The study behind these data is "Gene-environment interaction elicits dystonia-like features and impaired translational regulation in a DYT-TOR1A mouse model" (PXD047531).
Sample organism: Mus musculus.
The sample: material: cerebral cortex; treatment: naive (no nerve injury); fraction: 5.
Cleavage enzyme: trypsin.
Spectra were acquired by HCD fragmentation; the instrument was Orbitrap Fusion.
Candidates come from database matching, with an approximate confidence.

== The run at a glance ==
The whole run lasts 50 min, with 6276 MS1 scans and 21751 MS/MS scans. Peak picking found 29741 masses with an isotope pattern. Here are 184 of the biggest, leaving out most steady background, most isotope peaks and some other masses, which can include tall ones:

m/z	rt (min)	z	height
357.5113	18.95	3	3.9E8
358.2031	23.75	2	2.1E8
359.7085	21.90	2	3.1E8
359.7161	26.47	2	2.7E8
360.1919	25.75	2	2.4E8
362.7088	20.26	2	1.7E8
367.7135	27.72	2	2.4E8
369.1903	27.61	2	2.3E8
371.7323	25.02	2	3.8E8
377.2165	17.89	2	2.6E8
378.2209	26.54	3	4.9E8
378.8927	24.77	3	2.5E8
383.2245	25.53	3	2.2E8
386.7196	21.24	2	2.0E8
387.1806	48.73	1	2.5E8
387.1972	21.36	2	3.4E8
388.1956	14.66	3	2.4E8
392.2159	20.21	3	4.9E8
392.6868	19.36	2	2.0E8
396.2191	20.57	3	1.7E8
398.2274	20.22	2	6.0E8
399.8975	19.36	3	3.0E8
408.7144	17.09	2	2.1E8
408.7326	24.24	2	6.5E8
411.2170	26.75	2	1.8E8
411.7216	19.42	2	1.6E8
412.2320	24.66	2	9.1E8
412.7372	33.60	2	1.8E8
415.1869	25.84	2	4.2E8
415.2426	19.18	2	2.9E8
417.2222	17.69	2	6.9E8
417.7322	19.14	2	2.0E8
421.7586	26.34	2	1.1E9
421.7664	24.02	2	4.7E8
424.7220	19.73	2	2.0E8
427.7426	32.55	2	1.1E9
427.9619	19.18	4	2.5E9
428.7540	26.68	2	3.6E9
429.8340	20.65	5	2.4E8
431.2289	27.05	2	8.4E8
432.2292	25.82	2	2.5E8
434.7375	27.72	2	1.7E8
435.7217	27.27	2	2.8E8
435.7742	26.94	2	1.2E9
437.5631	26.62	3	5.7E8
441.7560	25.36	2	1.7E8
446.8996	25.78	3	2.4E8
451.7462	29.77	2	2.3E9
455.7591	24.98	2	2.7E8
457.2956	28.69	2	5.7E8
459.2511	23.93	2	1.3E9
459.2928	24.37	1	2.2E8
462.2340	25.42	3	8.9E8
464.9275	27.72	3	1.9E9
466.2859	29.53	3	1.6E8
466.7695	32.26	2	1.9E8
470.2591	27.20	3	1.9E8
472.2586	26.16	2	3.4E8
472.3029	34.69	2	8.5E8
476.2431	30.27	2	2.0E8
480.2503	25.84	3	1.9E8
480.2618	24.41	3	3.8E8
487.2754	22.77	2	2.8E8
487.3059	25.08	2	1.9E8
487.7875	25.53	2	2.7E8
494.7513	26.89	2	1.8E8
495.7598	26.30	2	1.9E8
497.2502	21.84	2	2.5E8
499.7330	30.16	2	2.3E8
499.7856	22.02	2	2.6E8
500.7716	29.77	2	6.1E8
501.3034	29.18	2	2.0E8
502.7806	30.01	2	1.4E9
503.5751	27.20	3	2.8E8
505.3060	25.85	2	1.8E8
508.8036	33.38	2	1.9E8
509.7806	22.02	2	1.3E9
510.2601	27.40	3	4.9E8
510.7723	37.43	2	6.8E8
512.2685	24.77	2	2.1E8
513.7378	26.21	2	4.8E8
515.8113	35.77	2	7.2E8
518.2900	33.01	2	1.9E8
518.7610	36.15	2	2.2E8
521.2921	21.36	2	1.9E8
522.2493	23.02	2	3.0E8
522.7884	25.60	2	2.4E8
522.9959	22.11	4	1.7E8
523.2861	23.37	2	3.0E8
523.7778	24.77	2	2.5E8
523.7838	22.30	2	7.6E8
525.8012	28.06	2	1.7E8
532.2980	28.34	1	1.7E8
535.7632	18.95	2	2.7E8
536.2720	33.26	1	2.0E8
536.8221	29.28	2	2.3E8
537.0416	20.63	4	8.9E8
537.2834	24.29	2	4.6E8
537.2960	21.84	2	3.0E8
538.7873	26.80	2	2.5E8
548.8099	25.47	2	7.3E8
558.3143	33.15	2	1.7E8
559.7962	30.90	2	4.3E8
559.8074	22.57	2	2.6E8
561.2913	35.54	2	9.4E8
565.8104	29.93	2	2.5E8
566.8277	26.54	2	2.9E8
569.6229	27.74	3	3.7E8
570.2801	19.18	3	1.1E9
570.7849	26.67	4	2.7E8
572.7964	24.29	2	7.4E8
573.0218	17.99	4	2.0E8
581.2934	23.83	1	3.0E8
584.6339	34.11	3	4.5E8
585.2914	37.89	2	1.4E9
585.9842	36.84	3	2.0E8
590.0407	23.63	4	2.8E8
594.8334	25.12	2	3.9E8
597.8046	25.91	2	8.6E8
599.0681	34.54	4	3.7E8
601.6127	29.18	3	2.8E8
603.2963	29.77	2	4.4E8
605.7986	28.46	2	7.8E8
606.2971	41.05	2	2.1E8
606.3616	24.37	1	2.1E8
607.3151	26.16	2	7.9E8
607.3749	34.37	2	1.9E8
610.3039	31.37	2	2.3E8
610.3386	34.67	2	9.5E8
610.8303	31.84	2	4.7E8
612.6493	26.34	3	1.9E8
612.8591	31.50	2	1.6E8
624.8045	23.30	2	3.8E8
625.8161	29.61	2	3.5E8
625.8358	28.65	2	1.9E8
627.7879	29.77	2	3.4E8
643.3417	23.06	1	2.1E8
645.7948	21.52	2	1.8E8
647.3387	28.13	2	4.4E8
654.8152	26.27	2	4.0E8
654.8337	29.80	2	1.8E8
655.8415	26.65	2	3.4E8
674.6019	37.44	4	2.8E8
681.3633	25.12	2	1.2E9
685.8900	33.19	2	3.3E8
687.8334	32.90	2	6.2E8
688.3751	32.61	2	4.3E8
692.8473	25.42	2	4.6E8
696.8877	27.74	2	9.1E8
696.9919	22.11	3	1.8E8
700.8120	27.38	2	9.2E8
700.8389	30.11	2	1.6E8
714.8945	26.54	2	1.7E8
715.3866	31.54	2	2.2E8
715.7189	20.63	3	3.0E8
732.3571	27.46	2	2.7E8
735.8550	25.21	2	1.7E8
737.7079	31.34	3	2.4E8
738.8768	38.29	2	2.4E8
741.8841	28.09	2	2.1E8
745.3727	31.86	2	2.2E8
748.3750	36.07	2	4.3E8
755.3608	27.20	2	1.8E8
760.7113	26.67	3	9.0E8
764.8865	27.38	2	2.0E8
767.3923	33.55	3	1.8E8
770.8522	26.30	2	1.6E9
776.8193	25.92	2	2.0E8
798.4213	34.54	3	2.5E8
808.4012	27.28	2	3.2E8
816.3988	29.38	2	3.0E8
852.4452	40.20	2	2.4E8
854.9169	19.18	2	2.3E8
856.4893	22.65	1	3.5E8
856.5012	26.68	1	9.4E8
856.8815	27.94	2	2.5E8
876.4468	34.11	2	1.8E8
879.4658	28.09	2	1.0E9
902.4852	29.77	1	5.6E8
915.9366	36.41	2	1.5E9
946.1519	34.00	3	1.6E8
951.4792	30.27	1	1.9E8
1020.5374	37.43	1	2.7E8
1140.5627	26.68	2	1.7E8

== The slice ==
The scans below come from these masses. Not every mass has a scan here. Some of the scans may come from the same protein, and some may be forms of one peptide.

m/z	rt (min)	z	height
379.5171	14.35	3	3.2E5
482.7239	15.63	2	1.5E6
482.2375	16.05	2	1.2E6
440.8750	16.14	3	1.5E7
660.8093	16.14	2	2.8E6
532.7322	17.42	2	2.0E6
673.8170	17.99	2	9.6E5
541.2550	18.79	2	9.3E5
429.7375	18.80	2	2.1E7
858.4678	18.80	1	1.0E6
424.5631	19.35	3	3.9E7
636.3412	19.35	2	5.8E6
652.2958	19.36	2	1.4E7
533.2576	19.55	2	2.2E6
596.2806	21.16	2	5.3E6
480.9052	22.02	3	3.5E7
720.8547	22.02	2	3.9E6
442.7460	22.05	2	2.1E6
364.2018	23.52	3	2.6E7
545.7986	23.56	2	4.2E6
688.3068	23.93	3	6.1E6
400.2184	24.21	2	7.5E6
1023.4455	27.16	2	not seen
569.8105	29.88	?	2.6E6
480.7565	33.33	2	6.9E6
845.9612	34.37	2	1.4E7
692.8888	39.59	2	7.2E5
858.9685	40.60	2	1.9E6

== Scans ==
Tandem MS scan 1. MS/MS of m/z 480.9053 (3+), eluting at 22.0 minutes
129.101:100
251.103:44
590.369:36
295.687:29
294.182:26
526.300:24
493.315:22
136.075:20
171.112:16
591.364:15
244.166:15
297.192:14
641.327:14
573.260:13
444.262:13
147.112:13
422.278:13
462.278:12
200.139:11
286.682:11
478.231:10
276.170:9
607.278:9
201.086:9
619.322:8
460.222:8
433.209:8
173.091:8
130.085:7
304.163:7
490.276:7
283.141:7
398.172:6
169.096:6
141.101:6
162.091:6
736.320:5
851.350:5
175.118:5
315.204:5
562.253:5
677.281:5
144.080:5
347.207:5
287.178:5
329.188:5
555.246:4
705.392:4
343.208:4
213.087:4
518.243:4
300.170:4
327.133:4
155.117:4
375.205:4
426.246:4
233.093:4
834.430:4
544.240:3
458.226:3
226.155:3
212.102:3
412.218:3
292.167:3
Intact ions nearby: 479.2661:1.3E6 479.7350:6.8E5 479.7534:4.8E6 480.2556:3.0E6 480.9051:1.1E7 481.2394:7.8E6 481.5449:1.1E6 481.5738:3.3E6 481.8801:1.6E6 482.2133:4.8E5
Annotated peaks: y1 +K (147.112), y2 +F (294.182), y3 +K (422.278), y4 +A (493.315), y5 +P (590.369), y5^2 (295.687), y6 +D (705.392), y7 +E (834.430), b4 (478.231), b5 +E (607.278), b6 +E (736.320), b7 +D (851.350), y1-H2O (129.101), y1-NH3 (130.085), y2-H2O (276.170), y5-NH3^2 (287.178), b4-H2O (460.222), a2 (251.103), int(PAK) (297.192), int(AKF) (347.207), int(DPAK) (412.218), int(PAKF) (444.262), int(KAEE) (458.226), immonium Y (136.075)
What it could be:
  DYKAEEDPAKFK: almost certain
Protein: Phosphatidylinositol transfer protein alpha isoform (Pitpna, P53810)
Probable co-eluting peptide: RVSFEM(ox)DEEER/3 at m/z 481.55, with y1 (175.118), y2 (304.163), b3 (343.208), y3 (433.209), b4 (490.276), b5 (619.322), y5 (677.281)

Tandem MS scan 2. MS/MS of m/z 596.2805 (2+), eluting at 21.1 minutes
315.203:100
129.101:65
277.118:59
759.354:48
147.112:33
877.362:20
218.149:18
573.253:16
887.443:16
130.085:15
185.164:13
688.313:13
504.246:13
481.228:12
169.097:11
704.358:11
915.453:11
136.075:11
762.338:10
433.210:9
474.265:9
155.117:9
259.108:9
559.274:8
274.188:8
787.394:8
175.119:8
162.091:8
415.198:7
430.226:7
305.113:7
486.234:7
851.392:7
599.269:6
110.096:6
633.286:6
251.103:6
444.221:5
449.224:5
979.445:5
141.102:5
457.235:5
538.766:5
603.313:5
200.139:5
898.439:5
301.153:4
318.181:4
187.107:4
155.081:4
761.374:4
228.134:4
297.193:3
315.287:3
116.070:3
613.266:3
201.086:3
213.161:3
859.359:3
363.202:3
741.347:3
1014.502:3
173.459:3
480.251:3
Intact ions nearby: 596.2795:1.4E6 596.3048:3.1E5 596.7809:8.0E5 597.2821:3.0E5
Annotated peaks: y1 +K (147.112), y2 +A (218.149), y3 +P (315.203), y4 +D (430.226), y5 +E (559.274), y6 +E (688.313), y7 +A (759.354), y8 +K (887.443), y8^2 (444.221), b2 +(+26)-DY (305.113), b3 +K (433.210), b4 +A (504.246), b5 +E (633.286), b6 +E (762.338), b7 +D (877.362), y1-H2O (129.101), y1-NH3 (130.085), y2-H2O (200.139), y3-H2O (297.193), y7-H2O (741.347), b3-H2O (415.198), b4-H2O (486.234), b7-H2O (859.359), a2 (277.118), int(PA-CO) (141.102), int(PA) (169.097), int(AE) (201.086), int(YKA) (363.202), immonium Y (136.075)
What it could be:
  (+26)-DYKAEEDPAK: more likely than not
Protein: Phosphatidylinositol transfer protein alpha isoform (Pitpna, P53810), if the peptide is right

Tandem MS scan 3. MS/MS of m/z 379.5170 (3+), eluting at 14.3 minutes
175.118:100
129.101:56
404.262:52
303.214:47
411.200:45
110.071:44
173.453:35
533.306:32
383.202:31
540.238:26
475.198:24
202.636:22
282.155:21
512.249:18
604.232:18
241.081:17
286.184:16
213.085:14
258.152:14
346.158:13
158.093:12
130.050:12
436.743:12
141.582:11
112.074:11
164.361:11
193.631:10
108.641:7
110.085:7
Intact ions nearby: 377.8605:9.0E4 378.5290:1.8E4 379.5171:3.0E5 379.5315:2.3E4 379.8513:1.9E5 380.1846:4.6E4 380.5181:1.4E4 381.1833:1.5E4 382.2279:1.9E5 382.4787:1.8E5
Annotated peaks: y1 +R (175.118), y2 +K (303.214), y3 +T (404.262), y3^2 (202.636), y4 +E (533.306), b2 +(ac)-RM(ox) (346.158), b3 +E (475.198), b4 +E (604.232), y1-NH3 (158.093), y2-NH3 (286.184), y3-H2O^2 (193.631), y4-H2O^2 (258.152), b2-CH4SO (282.155), b3-CH4SO (411.200), b4-CH4SO (540.238)
What it could be:
  (ac)-RM(ox)EEETKR: highly likely
Protein: Phosphatidylinositol transfer protein alpha isoform (Pitpna, P53810)

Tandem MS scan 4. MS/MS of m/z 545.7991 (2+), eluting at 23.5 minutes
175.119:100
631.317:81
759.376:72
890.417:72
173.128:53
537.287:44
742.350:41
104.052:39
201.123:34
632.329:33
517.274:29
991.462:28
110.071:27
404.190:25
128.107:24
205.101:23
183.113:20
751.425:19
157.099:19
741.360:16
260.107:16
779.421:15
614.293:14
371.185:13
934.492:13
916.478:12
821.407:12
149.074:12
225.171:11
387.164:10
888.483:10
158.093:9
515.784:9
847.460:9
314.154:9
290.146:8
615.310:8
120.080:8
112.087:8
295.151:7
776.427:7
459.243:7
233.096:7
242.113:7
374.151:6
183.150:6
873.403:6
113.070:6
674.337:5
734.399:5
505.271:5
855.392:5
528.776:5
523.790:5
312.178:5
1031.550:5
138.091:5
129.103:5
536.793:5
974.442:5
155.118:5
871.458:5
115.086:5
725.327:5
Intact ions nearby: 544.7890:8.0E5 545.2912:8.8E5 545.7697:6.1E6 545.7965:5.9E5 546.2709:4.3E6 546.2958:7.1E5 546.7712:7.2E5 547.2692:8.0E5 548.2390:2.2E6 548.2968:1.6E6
Annotated peaks: y1 +R (175.119), y2 +H (312.178), y3 +F (459.243), y5 +TN (674.337), y6 +F (821.407), y7 +L (934.492), b6 (779.421), b7 +H (916.478), y1-NH3 (158.093), y2-NH3 (295.151), a6 (751.425), a7 (888.483), precursor-H2O^2 (536.793), precursor-NH3^2 (537.287), immonium H (110.071), immonium R-NH3 (112.087), immonium F (120.080)
What it could be:
  RLFTNFHR: almost certain
Protein: Phosphatidylinositol transfer protein alpha isoform (Pitpna, P53810)

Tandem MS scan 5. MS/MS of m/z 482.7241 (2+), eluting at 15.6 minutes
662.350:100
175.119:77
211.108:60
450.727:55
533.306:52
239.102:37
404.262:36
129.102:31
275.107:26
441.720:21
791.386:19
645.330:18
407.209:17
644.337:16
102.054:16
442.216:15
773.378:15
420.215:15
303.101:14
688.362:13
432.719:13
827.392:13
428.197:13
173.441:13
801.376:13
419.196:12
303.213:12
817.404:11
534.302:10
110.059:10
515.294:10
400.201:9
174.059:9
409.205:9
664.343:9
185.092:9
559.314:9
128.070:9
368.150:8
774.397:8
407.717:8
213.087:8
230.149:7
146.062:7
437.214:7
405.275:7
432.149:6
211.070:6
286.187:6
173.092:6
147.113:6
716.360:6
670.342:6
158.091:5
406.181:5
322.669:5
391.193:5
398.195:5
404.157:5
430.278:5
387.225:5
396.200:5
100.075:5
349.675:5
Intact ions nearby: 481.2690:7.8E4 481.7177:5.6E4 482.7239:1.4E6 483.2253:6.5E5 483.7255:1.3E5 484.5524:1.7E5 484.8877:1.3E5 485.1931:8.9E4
Compared with scan 3, the neutral mass is about 172.10 Da lighter. The peaks in common include scan 3's y1, y2, y3 and y4. Shifted by that mass: scan 3's b2 to 174.059 (b1 here), b3 to 303.101 (b2 here).
Annotated peaks: y1 +R (175.119), y2 +K (303.213), y3 +T (404.262), y4 +E (533.306), y5 +E (662.350), y6 +E (791.386), y6^2 (396.200), b1 +(+26)-M(ox) (174.059), b2 +E (303.101), b3 +E (432.149), y1-NH3 (158.091), y2-NH3 (286.187), y4-H2O (515.294), y5-H2O (644.337), y5-NH3 (645.330), y5-H2O^2 (322.669), y6-H2O (773.378), b2-CH4SO (239.102), a1 (146.062), a2 (275.107), precursor-CH4SO^2 (450.727), int(TK) (230.149), immonium E (102.054)
What it could be:
  (+26)-M(ox)EEETKR: highly likely
Protein: Phosphatidylinositol transfer protein alpha isoform (Pitpna, P53810)

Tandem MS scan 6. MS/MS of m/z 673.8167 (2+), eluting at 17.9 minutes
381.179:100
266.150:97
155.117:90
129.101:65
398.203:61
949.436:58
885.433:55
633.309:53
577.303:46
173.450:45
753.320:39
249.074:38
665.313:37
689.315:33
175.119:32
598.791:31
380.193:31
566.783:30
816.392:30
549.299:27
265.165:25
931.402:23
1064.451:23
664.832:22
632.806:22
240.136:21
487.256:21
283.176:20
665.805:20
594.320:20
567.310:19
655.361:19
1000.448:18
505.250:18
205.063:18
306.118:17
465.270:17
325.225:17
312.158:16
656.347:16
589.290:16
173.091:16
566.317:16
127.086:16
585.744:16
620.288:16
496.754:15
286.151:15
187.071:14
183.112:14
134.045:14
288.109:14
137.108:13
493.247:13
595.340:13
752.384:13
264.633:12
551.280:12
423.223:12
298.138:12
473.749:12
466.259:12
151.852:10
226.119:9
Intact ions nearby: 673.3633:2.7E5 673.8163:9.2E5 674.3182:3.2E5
Annotated peaks: y1 +D (134.045), y2 +D (249.074), y7 (753.320), y9 +PV (949.436), y10 +D (1064.451), b2 +(+26)-QK (283.176), b3 +D (398.203), b5 +PV (594.320), y9-CH4SO (885.433), y9-H2O (931.402), b2-H2O (265.165), b2-NH3 (266.150), b3-H2O (380.193), b3-NH3 (381.179), b5-NH3 (577.303), b11-NH3^2 (598.791), a1 (127.086), precursor-NH3^2 (665.313), int(PVK) (325.225)
What it could be:
  (+26)-QKDPVKGM(ox)TADD: less likely
Protein: Phosphatidylinositol transfer protein alpha isoform (Pitpna, P53810), if the peptide is right

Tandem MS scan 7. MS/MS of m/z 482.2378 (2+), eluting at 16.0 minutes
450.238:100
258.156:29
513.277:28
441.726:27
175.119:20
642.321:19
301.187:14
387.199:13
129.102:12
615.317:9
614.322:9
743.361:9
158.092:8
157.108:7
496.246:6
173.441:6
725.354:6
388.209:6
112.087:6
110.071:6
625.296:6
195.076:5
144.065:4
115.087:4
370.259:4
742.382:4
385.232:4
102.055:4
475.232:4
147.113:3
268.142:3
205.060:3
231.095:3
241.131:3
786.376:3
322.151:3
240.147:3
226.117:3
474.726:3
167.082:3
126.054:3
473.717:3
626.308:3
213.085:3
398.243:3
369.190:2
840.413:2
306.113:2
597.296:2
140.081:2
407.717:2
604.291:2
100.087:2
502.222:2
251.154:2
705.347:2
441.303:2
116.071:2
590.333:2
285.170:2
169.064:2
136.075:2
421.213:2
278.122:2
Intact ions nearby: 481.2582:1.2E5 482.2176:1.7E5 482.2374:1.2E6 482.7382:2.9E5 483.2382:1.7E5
Annotated peaks: y1 +R (175.119), y2 +M(ox) (322.151), b2 +RQ (285.170), b4 +LD (513.277), b5 +E (642.321), y1-H2O (157.108), y1-NH3 (158.092), y2-CH4SO (258.156), y3-CH4SO (387.199), b2-NH3 (268.142), b4-NH3 (496.246), b5-NH3 (625.296), b6-CH4SO (725.354), a3 (370.259), a5 (614.322), precursor-CH4SO^2 (450.238), precursor-NH3^2 (473.717), immonium E (102.055), immonium R-NH3 (112.087)
What it could be:
  RQLDEM(ox)R: highly likely
Protein: Phosphatidylinositol transfer protein alpha isoform (Pitpna, P53810)

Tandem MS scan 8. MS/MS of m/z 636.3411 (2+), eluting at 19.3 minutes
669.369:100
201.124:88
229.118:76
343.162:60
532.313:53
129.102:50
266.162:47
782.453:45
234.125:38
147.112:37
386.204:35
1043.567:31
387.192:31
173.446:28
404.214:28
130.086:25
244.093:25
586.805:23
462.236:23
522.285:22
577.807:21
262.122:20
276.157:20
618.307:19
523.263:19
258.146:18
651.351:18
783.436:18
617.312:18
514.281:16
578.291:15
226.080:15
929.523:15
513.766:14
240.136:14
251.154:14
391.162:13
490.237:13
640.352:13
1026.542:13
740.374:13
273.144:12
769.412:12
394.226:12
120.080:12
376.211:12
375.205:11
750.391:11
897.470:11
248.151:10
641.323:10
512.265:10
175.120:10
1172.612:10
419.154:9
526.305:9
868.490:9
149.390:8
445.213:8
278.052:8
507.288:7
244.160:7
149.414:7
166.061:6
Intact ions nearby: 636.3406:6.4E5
Annotated peaks: y1 +K (147.112), y2 +E (276.157), y3 +Q (404.214), y4 +K (532.313), y5 +H (669.369), y6 +I (782.453), y7 +F (929.523), y8 +N (1043.567), y8^2 (522.285), y9 +E (1172.612), y9^2 (586.805), b2 +VE (229.118), b3 +N (343.162), b4 +F (490.237), b6 +IH (740.374), y1-H2O (129.102), y1-NH3 (130.086), y2-H2O (258.146), y3-H2O (386.204), y3-NH3 (387.192), y5-H2O (651.351), y8-NH3 (1026.542), y8-NH3^2 (513.766), y9-H2O^2 (577.807), y9-NH3^2 (578.291), a2 (201.124), a4 (462.236), int(NF-CO) (234.125), int(EN) (244.093), int(NF) (262.122), int(HK) (266.162), int(NFI) (375.205), int(ENF) (391.162), int(NFIH) (512.265), int(HKQE) (523.263), immonium F (120.080)
What it could be:
  VENFIHKQEK: almost certain
Protein: Phosphatidylinositol transfer protein alpha isoform (Pitpna, P53810)

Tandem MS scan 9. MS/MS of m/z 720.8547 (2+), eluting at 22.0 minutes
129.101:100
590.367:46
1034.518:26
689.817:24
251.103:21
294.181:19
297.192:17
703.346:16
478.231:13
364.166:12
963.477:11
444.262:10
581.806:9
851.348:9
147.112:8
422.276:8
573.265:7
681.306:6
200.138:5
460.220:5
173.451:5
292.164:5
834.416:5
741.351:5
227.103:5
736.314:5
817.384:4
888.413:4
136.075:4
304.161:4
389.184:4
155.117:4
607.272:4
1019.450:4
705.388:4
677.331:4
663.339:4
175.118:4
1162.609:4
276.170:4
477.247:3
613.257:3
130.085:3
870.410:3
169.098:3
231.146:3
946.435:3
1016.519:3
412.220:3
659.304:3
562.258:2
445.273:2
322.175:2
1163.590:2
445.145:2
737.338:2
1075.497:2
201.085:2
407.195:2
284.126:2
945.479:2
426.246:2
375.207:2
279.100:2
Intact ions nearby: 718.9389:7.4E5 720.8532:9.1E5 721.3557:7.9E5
Same neutral mass as scan 1, at another charge and at about the same time. Shared peaks include scan 1's b5, b6, b7, y1, y2, y3, y5 and y6.
Annotated peaks: y1 +K (147.112), y2 +F (294.181), y3 +K (422.276), y5 +PA (590.367), y6 +D (705.388), y8 +EE (963.477), y9 +A (1034.518), y10 +K (1162.609), y10^2 (581.806), y11^2 +Y (663.339), b2 +DY (279.100), b3 +K (407.195), b4 +A (478.231), b5 +E (607.272), b6 +E (736.314), b7 +D (851.348), y1-H2O (129.101), y1-NH3 (130.085), y2-H2O (276.170), y8-H2O (945.479), y9-H2O (1016.519), b3-H2O (389.184), b4-H2O (460.220), a2 (251.103), int(PA) (169.098), int(KA) (200.138), int(DPA) (284.126), int(YK) (292.164), int(PAK) (297.192), int(DPAK) (412.220), int(PAKF) (444.262), immonium Y (136.075)
What it could be:
  DYKAEEDPAKFK: almost certain
Protein: Phosphatidylinositol transfer protein alpha isoform (Pitpna, P53810)

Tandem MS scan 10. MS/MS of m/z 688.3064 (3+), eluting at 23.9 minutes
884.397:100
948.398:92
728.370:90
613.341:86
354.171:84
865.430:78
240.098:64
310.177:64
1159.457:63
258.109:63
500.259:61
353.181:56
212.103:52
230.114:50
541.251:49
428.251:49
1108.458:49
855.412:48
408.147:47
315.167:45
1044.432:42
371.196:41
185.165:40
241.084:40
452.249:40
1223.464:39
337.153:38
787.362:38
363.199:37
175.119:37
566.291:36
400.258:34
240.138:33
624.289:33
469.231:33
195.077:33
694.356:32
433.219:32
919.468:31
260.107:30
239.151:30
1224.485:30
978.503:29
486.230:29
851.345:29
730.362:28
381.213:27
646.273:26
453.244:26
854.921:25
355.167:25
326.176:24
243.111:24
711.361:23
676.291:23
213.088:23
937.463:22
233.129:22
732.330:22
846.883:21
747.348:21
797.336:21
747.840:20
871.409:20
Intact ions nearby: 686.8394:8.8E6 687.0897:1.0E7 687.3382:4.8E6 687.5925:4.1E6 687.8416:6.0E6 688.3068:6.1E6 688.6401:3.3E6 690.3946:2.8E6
Annotated peaks: y2 +YK (310.177), y3 +A (381.213), y4 +C(cam) (541.251), y6 +YM(ox) (851.345), y7 +P (948.398), y9 +DC(cam) (1223.464), y10^2 +K (676.291), y12^2 +NQ (797.336), y13^2 +V (846.883), b2 +QE (258.109), b3 +L (371.196), y5-CH4SO (624.289), y7-CH4SO (884.397), y8-CH4SO (1044.432), y9-CH4SO (1159.457), b2-H2O (240.098), b2-NH3 (241.084), b3-H2O (353.181), b3-NH3 (354.171), b4-H2O (452.249), b4-NH3 (453.244), b5-H2O (566.291), b6-H2O (694.356), b8-H2O (937.463), b8-H2O^2 (469.231), a2 (230.114), int(NQKD) (486.230)
What it could be:
  QELVNQKDC(cam)PYM(ox)C(cam)AYK: almost certain
Protein: Phosphatidylinositol transfer protein alpha isoform (Pitpna, P53810)

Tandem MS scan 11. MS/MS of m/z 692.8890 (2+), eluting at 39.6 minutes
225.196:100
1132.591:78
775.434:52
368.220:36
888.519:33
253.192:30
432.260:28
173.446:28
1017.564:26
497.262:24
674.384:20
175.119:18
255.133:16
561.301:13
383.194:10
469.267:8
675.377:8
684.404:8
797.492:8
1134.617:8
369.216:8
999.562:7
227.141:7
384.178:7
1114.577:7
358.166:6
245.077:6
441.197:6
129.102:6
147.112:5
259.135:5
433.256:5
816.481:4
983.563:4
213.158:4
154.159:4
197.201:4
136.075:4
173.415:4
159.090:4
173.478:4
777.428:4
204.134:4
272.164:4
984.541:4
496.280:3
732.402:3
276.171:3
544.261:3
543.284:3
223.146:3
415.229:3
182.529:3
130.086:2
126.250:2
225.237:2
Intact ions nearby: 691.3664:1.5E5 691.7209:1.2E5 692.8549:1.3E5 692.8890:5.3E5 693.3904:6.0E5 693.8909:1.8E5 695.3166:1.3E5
Annotated peaks: y1 +R (175.119), y2 +T (276.171), y4 +GV (432.260), y5 +E (561.301), y6 +L (674.384), y7 +T (775.434), y8 +L (888.519), y9 +E (1017.564), y10 +D (1132.591), b2 +(+26)-LL (253.192), b3 +D (368.220), b4 +E (497.262), y4-NH3 (415.229), y10-H2O (1114.577), a2 (225.196), a4 (469.267), int(DE) (245.077), int(LDE) (358.166)
What it could be:
  (+26)-LLDELTLEGVTR: highly likely
Protein: NAD-dependent protein deacetylase sirtuin-2 (Sirt2, Q8VDQ8)

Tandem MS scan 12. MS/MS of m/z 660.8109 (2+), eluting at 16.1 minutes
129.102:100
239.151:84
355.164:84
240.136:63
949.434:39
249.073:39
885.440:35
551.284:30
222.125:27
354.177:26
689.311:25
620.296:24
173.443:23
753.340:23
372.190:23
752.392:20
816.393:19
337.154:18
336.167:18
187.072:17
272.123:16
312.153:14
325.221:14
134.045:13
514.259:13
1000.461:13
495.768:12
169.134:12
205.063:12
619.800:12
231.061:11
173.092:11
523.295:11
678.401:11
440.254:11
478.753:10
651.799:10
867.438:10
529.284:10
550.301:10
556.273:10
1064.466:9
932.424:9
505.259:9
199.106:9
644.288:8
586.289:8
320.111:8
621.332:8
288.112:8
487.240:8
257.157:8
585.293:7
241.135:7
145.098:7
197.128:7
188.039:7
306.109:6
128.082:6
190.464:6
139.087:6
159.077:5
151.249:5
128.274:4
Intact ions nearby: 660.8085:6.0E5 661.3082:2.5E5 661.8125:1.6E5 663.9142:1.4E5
Annotated peaks: y1 +D (134.045), y2 +D (249.073), y3 +A (320.111), y9 (949.434), y10 +D (1064.466), b3 +QKD (372.190), y2-H2O (231.061), y7-CH4SO (689.311), y9-CH4SO (885.440), y10-CH4SO (1000.461), b2-H2O (239.151), b2-NH3 (240.136), b3-H2O (354.177), b3-NH3 (355.164), b5-H2O (550.301), b5-NH3 (551.284), b6-H2O (678.401), b11-H2O^2 (585.293), int(TA-CO) (145.098), int(AD-CO) (159.077), int(PV-CO) (169.134), int(TA) (173.092), int(AD) (187.072), int(PV) (197.128), int(KDPV) (440.254), int(PVKGM(ox)) (529.284)
What it could be:
  QKDPVKGM(ox)TADD: highly likely
Protein: Phosphatidylinositol transfer protein alpha isoform (Pitpna, P53810)

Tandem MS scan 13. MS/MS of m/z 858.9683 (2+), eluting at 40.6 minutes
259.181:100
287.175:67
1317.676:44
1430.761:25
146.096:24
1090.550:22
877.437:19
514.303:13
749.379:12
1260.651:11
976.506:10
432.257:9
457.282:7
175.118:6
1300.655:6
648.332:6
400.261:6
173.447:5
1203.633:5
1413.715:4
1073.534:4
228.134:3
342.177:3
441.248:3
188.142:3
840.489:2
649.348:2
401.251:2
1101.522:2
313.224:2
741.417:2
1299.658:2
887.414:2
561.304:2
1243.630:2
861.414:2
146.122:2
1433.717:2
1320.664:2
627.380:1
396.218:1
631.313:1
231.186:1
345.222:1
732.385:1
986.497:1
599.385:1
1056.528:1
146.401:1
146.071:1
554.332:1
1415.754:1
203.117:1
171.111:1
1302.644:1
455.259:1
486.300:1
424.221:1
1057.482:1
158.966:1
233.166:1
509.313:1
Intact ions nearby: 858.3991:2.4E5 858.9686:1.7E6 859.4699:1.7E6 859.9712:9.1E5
Annotated peaks: y1 +R (175.118), y3 +GL (345.222), y4 +S (432.257), y5 +E (561.304), y6 +S (648.332), y7 +T (749.379), y8 +Q (877.437), y9 +V (976.506), y10 +N (1090.550), y11 +L (1203.633), y12 +G (1260.651), y13 +G (1317.676), y14 +I (1430.761), b2 +(+26)-LF (287.175), b3 +I (400.261), b4 +G (457.282), b5 +G (514.303), b6 +L (627.380), y12-NH3 (1243.630), y13-H2O (1299.658), y13-NH3 (1300.655), a2 (259.181), int(IG) (171.111), int(LN) (228.134), int(NVQ) (342.177), int(LNVQ) (455.259)
What it could be:
  (+26)-LFIGGLNVQTSESGLR: highly likely
Protein: Heterogeneous nuclear ribonucleoprotein A0 (Hnrnpa0, Q9CX86)

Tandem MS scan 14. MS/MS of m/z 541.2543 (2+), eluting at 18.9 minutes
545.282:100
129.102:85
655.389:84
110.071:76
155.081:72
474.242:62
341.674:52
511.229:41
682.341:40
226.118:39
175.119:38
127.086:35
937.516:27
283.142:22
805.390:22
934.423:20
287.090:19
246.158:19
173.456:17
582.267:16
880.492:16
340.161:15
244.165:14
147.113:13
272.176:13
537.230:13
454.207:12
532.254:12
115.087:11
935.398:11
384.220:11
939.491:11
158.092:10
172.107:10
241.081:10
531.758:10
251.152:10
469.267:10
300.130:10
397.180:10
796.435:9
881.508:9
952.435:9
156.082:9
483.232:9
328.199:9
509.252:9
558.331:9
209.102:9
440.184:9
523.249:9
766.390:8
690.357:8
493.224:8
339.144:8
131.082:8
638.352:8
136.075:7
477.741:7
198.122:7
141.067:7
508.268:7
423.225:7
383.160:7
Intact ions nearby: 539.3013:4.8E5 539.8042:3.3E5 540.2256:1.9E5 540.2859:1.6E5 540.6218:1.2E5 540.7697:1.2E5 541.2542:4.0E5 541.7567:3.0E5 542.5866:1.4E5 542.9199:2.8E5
Annotated peaks: y1 +R (175.119), y2 +A (246.158), y6 (474.242), y7 +A (545.282), y8 +H (682.341), y8^2 (341.674), b2 +(ac)-ED (287.090), b4 +IH (537.230), b10^2 (454.207), y1-NH3 (158.092), precursor-H2O^2 (532.254), immonium H (110.071)
What it could be:
  (ac)-EDIHAGGGGAR: highly likely
Protein: Heterogeneous nuclear ribonucleoprotein A0 (Hnrnpa0, Q9CX86)

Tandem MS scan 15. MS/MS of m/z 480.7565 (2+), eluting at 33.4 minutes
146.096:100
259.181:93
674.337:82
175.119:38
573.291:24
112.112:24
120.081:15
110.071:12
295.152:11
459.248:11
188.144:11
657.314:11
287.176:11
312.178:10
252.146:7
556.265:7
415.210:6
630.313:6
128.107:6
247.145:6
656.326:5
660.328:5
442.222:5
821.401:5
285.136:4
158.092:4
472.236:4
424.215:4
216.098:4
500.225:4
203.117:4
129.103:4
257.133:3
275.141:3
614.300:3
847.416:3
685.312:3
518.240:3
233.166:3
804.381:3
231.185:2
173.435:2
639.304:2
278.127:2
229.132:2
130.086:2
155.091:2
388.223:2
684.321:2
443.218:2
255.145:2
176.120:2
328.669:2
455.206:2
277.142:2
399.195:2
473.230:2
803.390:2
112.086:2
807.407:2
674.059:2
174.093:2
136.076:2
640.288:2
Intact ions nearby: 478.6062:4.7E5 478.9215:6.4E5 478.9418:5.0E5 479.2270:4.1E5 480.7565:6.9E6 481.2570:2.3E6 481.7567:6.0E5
Compared with scan 4, this peptide measures about 130.09 Da lighter. Shared peaks include scan 4's y1, y2, y3, y5 and y6.
Annotated peaks: y1 +R (175.119), y2 +H (312.178), y3 +F (459.248), y4 +N (573.291), y5 +T (674.337), y6 +F (821.401), b2 +(+26)-LF (287.176), b3 +T (388.223), y1-NH3 (158.092), y2-NH3 (295.152), y3-NH3 (442.222), y4-NH3 (556.265), y5-H2O (656.326), y5-NH3 (657.314), y5-H2O^2 (328.669), y6-H2O (803.390), y6-NH3 (804.381), a1 (112.112), a2 (259.181), int(TN) (216.098), int(FH) (285.136), int(TNFH) (500.225), immonium H (110.071), immonium R-NH3 (112.086), immonium F (120.081)
What it could be:
  (+26)-LFTNFHR: highly likely
Protein: Phosphatidylinositol transfer protein alpha isoform (Pitpna, P53810)

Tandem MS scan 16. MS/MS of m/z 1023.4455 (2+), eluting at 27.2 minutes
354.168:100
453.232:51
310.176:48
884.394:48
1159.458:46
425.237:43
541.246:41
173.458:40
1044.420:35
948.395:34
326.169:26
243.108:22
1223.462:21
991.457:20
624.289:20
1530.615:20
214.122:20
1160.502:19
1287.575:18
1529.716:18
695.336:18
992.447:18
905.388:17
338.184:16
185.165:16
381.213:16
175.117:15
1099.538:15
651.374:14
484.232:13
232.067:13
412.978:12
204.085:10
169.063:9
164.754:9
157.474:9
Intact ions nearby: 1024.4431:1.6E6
Compared with scan 10, the neutral mass is about 17.02 Da lighter. Shared peaks include that scan's y2, y3, y4, y7 and y9. Moved by the same mass: scan 10's b3 to 354.168.
Annotated peaks: y2 +YK (310.176), y3 +A (381.213), y4 +C(cam) (541.246), y7 +PYM(ox) (948.395), y9 +DC(cam) (1223.462), b3 +(pyro)-QEL (354.168), b4 +V (453.232), b6 +NQ (695.336), y7-CH4SO (884.394), y9-CH4SO (1159.458), a3 (326.169), a4 (425.237)
What it could be:
  (pyro)-QELVNQKDC(cam)PYM(ox)C(cam)AYK: almost certain
Protein: Phosphatidylinositol transfer protein alpha isoform (Pitpna, P53810)

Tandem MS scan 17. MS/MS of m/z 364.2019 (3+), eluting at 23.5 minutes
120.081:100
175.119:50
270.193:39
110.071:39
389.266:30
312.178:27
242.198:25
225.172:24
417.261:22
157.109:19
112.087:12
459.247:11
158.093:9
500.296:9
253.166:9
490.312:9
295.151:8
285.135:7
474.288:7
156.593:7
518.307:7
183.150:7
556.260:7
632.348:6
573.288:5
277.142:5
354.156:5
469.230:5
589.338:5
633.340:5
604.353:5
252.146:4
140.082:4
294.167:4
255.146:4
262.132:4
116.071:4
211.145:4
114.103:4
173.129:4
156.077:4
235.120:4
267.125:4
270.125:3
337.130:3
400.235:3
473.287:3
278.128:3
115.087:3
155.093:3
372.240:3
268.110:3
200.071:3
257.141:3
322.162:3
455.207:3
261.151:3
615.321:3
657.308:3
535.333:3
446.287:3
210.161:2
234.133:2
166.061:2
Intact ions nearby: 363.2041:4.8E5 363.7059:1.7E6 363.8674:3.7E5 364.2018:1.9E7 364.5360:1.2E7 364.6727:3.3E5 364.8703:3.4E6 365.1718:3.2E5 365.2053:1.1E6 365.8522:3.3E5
Same neutral mass as scan 4, at another charge and at about the same time. The peaks in common include scan 4's y1, y2 and y3.
Annotated peaks: y1 +R (175.119), y2 +H (312.178), y2^2 (156.593), y3 +F (459.247), y4 +N (573.288), b2 +RL (270.193), b3 +F (417.261), b4 +T (518.307), b5 +N (632.348), y1-H2O (157.109), y1-NH3 (158.093), y2-H2O (294.167), y2-NH3 (295.151), y4-NH3 (556.260), y5-NH3 (657.308), b2-NH3 (253.166), b3-NH3 (400.235), b4-H2O (500.296), b5-NH3 (615.321), a2 (242.198), a3 (389.266), a4 (490.312), a5 (604.353), int(FH-CO) (257.141), int(FH) (285.135), immonium H (110.071), immonium R-NH3 (112.087), immonium F (120.081)
What it could be:
  RLFTNFHR: almost certain
Protein: Phosphatidylinositol transfer protein alpha isoform (Pitpna, P53810)

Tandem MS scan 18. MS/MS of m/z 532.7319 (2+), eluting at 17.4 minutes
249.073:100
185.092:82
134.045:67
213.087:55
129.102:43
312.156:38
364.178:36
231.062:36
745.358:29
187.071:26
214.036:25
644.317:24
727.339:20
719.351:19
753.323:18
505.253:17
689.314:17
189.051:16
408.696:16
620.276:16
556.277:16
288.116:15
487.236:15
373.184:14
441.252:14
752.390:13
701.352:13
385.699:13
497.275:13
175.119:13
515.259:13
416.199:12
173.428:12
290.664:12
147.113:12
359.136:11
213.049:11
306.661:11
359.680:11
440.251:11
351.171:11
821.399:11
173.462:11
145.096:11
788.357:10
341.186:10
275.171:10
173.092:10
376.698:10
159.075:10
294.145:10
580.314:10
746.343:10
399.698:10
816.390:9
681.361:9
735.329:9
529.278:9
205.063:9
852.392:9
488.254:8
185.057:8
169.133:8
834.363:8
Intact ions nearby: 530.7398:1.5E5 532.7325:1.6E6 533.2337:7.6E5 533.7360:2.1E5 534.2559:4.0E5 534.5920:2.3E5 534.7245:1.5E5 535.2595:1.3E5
Annotated peaks: y1 +D (134.045), y2 +D (249.073), y7 (753.323), y8 +V (852.392), b2 +DP (213.087), b3 +V (312.156), b4 +K (440.251), b5 +G (497.275), b6 +M(ox) (644.317), b7 +T (745.358), b7^2 (373.184), b8 +A (816.390), b8^2 (408.696), y2-H2O (231.062), y7-CH4SO (689.314), y8-H2O (834.363), b3-H2O (294.145), b6-CH4SO (580.314), b7-CH4SO (681.361), b7-H2O (727.339), b7-H2O^2 (364.178), b8-H2O^2 (399.698), a2 (185.092), int(TA-CO) (145.096), int(AD-CO) (159.075), int(TA) (173.092), int(AD) (187.071), int(GM(ox)) (205.063)
What it could be:
  DPVKGM(ox)TADD: almost certain
Protein: Phosphatidylinositol transfer protein alpha isoform (Pitpna, P53810)

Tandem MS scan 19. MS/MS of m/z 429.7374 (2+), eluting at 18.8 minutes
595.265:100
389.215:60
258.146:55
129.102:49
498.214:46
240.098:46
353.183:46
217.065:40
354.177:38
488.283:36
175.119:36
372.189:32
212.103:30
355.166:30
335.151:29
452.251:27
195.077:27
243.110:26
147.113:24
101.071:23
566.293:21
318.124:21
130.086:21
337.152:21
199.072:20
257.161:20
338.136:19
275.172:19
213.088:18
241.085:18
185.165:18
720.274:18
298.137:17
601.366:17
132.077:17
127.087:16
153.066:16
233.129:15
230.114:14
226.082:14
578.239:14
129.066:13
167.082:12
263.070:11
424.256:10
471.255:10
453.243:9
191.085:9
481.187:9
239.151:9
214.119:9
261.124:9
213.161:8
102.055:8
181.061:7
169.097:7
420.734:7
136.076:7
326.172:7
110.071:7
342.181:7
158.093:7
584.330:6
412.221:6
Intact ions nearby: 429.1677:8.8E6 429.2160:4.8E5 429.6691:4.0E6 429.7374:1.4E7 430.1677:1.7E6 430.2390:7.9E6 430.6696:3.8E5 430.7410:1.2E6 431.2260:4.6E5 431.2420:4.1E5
Annotated peaks: y1 +K (147.113), y2 +Q (275.172), y3 +N (389.215), y4 +V (488.283), y5 +L (601.366), y1-H2O (129.102), y1-NH3 (130.086), y2-H2O (257.161), y2-NH3 (258.146), y3-NH3 (372.189), y4-NH3 (471.255), b2-H2O (240.098), b2-NH3 (241.085), b3-H2O (353.183), b4-H2O (452.251), b5-H2O (566.293), a1 (101.071), a2 (230.114), precursor-H2O^2 (420.734), immonium E (102.055)
What it could be:
  QELVNQK: almost certain
Protein: Phosphatidylinositol transfer protein alpha isoform (Pitpna, P53810)

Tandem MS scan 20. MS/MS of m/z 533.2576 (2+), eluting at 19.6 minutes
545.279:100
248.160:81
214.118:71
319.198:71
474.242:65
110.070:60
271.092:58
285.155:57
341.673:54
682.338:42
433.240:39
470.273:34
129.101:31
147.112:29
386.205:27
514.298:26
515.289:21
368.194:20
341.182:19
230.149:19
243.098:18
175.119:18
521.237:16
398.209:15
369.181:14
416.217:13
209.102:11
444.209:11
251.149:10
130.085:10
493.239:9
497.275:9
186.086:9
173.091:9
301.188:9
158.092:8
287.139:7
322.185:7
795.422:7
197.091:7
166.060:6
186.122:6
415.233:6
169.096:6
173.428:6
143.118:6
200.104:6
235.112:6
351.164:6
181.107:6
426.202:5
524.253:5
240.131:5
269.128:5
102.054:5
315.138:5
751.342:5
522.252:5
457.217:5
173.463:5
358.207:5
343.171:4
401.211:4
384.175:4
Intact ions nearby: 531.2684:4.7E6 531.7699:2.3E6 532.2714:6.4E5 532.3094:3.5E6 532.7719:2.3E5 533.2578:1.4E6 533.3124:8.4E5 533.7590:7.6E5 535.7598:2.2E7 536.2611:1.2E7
Relative to scan 14, this peptide measures about 15.99 Da lighter. Shared peaks include scan 14's y1, y6, y7, y8 and y8^2. Moved by the same mass: scan 14's b2 to 271.092, b4 to 521.237.
Annotated peaks: y1 +R (175.119), y6 (474.242), y7 +A (545.279), y8 +H (682.338), y8^2 (341.673), y9 +I (795.422), b2 +(+26)-ED (271.092), b3 +I (384.175), b4 +H (521.237), y1-NH3 (158.092), y4-NH3 (343.171), y6-NH3 (457.217), a2 (243.098), a4 (493.239), precursor-H2O^2 (524.253), int(AGG) (186.086), int(IHA) (322.185), immonium E (102.054), immonium H (110.070)
What it could be:
  (+26)-EDIHAGGGGAR: highly likely
Protein: Heterogeneous nuclear ribonucleoprotein A0 (Hnrnpa0, Q9CX86)

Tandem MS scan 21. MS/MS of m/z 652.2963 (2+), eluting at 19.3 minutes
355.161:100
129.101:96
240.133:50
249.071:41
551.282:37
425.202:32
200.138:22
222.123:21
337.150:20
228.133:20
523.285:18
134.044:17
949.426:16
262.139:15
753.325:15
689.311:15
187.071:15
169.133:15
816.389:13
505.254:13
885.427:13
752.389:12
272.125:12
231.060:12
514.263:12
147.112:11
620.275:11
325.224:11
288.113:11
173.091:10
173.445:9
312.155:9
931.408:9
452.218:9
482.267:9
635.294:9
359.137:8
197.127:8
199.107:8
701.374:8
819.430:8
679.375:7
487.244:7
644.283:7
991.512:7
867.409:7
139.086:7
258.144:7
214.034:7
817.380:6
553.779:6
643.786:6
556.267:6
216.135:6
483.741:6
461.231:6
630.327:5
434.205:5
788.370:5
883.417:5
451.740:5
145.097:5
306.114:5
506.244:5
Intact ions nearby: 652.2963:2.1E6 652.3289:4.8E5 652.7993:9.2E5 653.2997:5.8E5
Compared with scan 12, this peptide measures about 17.03 Da lighter. Shared peaks include that scan's y1, y2 and y9. Shifted by that mass: that scan's b3 to 355.161.
Annotated peaks: y1 +D (134.044), y2 +D (249.071), y9 (949.426), b2 +(pyro)-QK (240.133), b3 +D (355.161), b4 +P (452.218), b5 +V (551.282), b6 +K (679.375), b8 +GM(ox) (883.417), y2-H2O (231.060), y7-CH4SO (689.311), y8-CH4SO (788.370), y9-CH4SO (885.427), y9-H2O (931.408), b2-H2O (222.123), b3-H2O (337.150), b4-H2O (434.205), b8-CH4SO (819.430), b9-H2O^2 (483.741), b10-CH4SO (991.512), a5 (523.285), precursor-NH3^2 (643.786), int(GM(ox)T) (306.114), int(DPV) (312.155), int(PVK) (325.224), int(PVKGM(ox)T) (630.327), precursor-NH3^2 iso1 (644.283)
What it could be:
  (pyro)-QKDPVKGM(ox)TADD: almost certain
Protein: Phosphatidylinositol transfer protein alpha isoform (Pitpna, P53810)

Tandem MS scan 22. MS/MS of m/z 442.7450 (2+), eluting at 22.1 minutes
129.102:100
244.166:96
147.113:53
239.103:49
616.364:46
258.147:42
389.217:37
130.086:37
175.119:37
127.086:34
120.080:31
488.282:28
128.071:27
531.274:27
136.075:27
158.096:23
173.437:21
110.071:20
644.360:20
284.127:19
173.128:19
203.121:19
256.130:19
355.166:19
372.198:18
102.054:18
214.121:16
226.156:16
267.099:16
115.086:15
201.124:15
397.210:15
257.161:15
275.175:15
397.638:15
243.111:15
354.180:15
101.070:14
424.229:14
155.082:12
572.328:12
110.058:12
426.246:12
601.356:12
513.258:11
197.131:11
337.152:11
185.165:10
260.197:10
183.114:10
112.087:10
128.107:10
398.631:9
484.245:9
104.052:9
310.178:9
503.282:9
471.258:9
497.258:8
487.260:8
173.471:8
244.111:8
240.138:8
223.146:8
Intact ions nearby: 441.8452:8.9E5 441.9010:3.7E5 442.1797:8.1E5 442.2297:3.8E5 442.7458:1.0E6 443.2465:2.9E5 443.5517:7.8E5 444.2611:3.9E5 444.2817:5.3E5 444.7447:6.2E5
Compared with scan 19, the neutral mass is about 26.02 Da heavier. Shared peaks include that scan's y1, y2, y3, y4 and y5.
Annotated peaks: y1 +K (147.113), y2 +Q (275.175), y3 +N (389.217), y4 +V (488.282), y5 +L (601.356), b1 +(+26)-Q (155.082), b2 +E (284.127), b3 +L (397.210), y1-H2O (129.102), y1-NH3 (130.086), y2-H2O (257.161), y2-NH3 (258.147), y4-NH3 (471.258), b2-NH3 (267.099), a1 (127.086), a2 (256.130), immonium Q (101.070), immonium E (102.054)
What it could be:
  (+26)-QELVNQK: highly likely
Protein: Phosphatidylinositol transfer protein alpha isoform (Pitpna, P53810)

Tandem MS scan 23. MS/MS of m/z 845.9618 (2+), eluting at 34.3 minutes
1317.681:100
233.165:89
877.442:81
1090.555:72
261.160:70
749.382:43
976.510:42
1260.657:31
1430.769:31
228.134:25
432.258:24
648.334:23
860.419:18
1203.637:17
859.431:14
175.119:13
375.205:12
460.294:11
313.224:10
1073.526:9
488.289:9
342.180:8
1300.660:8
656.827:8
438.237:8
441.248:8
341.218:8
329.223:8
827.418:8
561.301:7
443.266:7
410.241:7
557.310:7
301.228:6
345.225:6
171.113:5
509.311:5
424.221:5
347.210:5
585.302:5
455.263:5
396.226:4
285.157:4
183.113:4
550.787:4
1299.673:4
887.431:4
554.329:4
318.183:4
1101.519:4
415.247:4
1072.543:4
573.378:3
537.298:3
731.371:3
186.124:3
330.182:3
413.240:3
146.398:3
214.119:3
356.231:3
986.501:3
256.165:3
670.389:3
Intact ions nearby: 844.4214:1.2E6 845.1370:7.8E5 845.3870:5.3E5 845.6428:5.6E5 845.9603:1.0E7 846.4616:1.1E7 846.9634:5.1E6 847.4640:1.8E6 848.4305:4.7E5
Relative to scan 13, the neutral mass is about 26.01 Da lighter. Shared peaks include that scan's y7, y8, y9, y10, y11, y12, y13 and y14. Moved by the same mass: that scan's b2 to 261.160, b5 to 488.289.
Annotated peaks: y1 +R (175.119), y3 +GL (345.225), y4 +S (432.258), y5 +E (561.301), y6 +S (648.334), y7 +T (749.382), y8 +Q (877.442), y9 +V (976.510), y10 +N (1090.555), y11 +L (1203.637), y12 +G (1260.657), y13 +G (1317.681), y14 +I (1430.769), b2 +LF (261.160), b5 +IGG (488.289), y7-H2O (731.371), y8-H2O (859.431), y8-NH3 (860.419), y10-H2O (1072.543), y10-NH3 (1073.526), y13-H2O (1299.673), y13-NH3 (1300.660), b3-H2O (356.231), a2 (233.165), a5 (460.294), int(IG) (171.113), int(NV-CO) (186.124), int(NV) (214.119), int(LN) (228.134), int(GLN) (285.157), int(FIG) (318.183), int(IGGL) (341.218), int(NVQ) (342.180), int(FIGG) (375.205), int(LNVQ) (455.263)
What it could be:
  LFIGGLNVQTSESGLR: almost certain
Protein: Heterogeneous nuclear ribonucleoprotein A0 (Hnrnpa0, Q9CX86)

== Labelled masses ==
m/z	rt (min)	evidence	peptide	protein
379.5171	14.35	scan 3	(ac)-RM(ox)EEETKR	Pitpna
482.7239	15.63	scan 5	(+26)-M(ox)EEETKR	Pitpna
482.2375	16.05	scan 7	RQLDEM(ox)R	Pitpna
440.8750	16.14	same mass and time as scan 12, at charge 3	QKDPVKGM(ox)TADD	Pitpna
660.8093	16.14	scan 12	QKDPVKGM(ox)TADD	Pitpna
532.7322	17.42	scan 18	DPVKGM(ox)TADD	Pitpna
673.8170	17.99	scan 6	(+26)-QKDPVKGM(ox)TADD (only a guess)	Pitpna, if the peptide is right
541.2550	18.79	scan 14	(ac)-EDIHAGGGGAR	Hnrnpa0
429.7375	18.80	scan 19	QELVNQK	Pitpna
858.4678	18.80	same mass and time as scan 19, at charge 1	QELVNQK	Pitpna
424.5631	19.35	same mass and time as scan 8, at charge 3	VENFIHKQEK	Pitpna
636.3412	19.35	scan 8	VENFIHKQEK	Pitpna
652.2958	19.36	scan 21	(pyro)-QKDPVKGM(ox)TADD	Pitpna
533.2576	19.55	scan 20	(+26)-EDIHAGGGGAR	Hnrnpa0
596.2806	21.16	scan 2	(+26)-DYKAEEDPAK (uncertain)	Pitpna, if the peptide is right
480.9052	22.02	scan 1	DYKAEEDPAKFK	Pitpna
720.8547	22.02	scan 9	DYKAEEDPAKFK	Pitpna
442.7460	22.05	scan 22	(+26)-QELVNQK	Pitpna
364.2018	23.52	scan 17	RLFTNFHR	Pitpna
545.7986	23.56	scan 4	RLFTNFHR	Pitpna
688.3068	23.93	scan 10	QELVNQKDC(cam)PYM(ox)C(cam)AYK	Pitpna
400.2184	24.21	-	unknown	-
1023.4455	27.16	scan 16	(pyro)-QELVNQKDC(cam)PYM(ox)C(cam)AYK	Pitpna
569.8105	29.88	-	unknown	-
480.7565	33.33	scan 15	(+26)-LFTNFHR	Pitpna
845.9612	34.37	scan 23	LFIGGLNVQTSESGLR	Hnrnpa0
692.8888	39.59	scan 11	(+26)-LLDELTLEGVTR	Sirt2
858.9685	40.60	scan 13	(+26)-LFIGGLNVQTSESGLR	Hnrnpa0

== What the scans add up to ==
- Scans 1, 3, 4, 5, 7, 8, 9, 10, 12, 15, 16, 17, 18, 19, 21 and 22: 11 peptides of Phosphatidylinositol transfer protein alpha isoform (Pitpna, P53810). These scans cover residues 154-165, 180-195, 210-227 and 246-271 of its 271 residues. Scans 2 and 6 may belong here too.
- Scans 13, 14, 20 and 23: 2 peptides of Heterogeneous nuclear ribonucleoprotein A0 (Hnrnpa0, Q9CX86). These scans cover residues 9-24 and 177-187 of its 305 residues.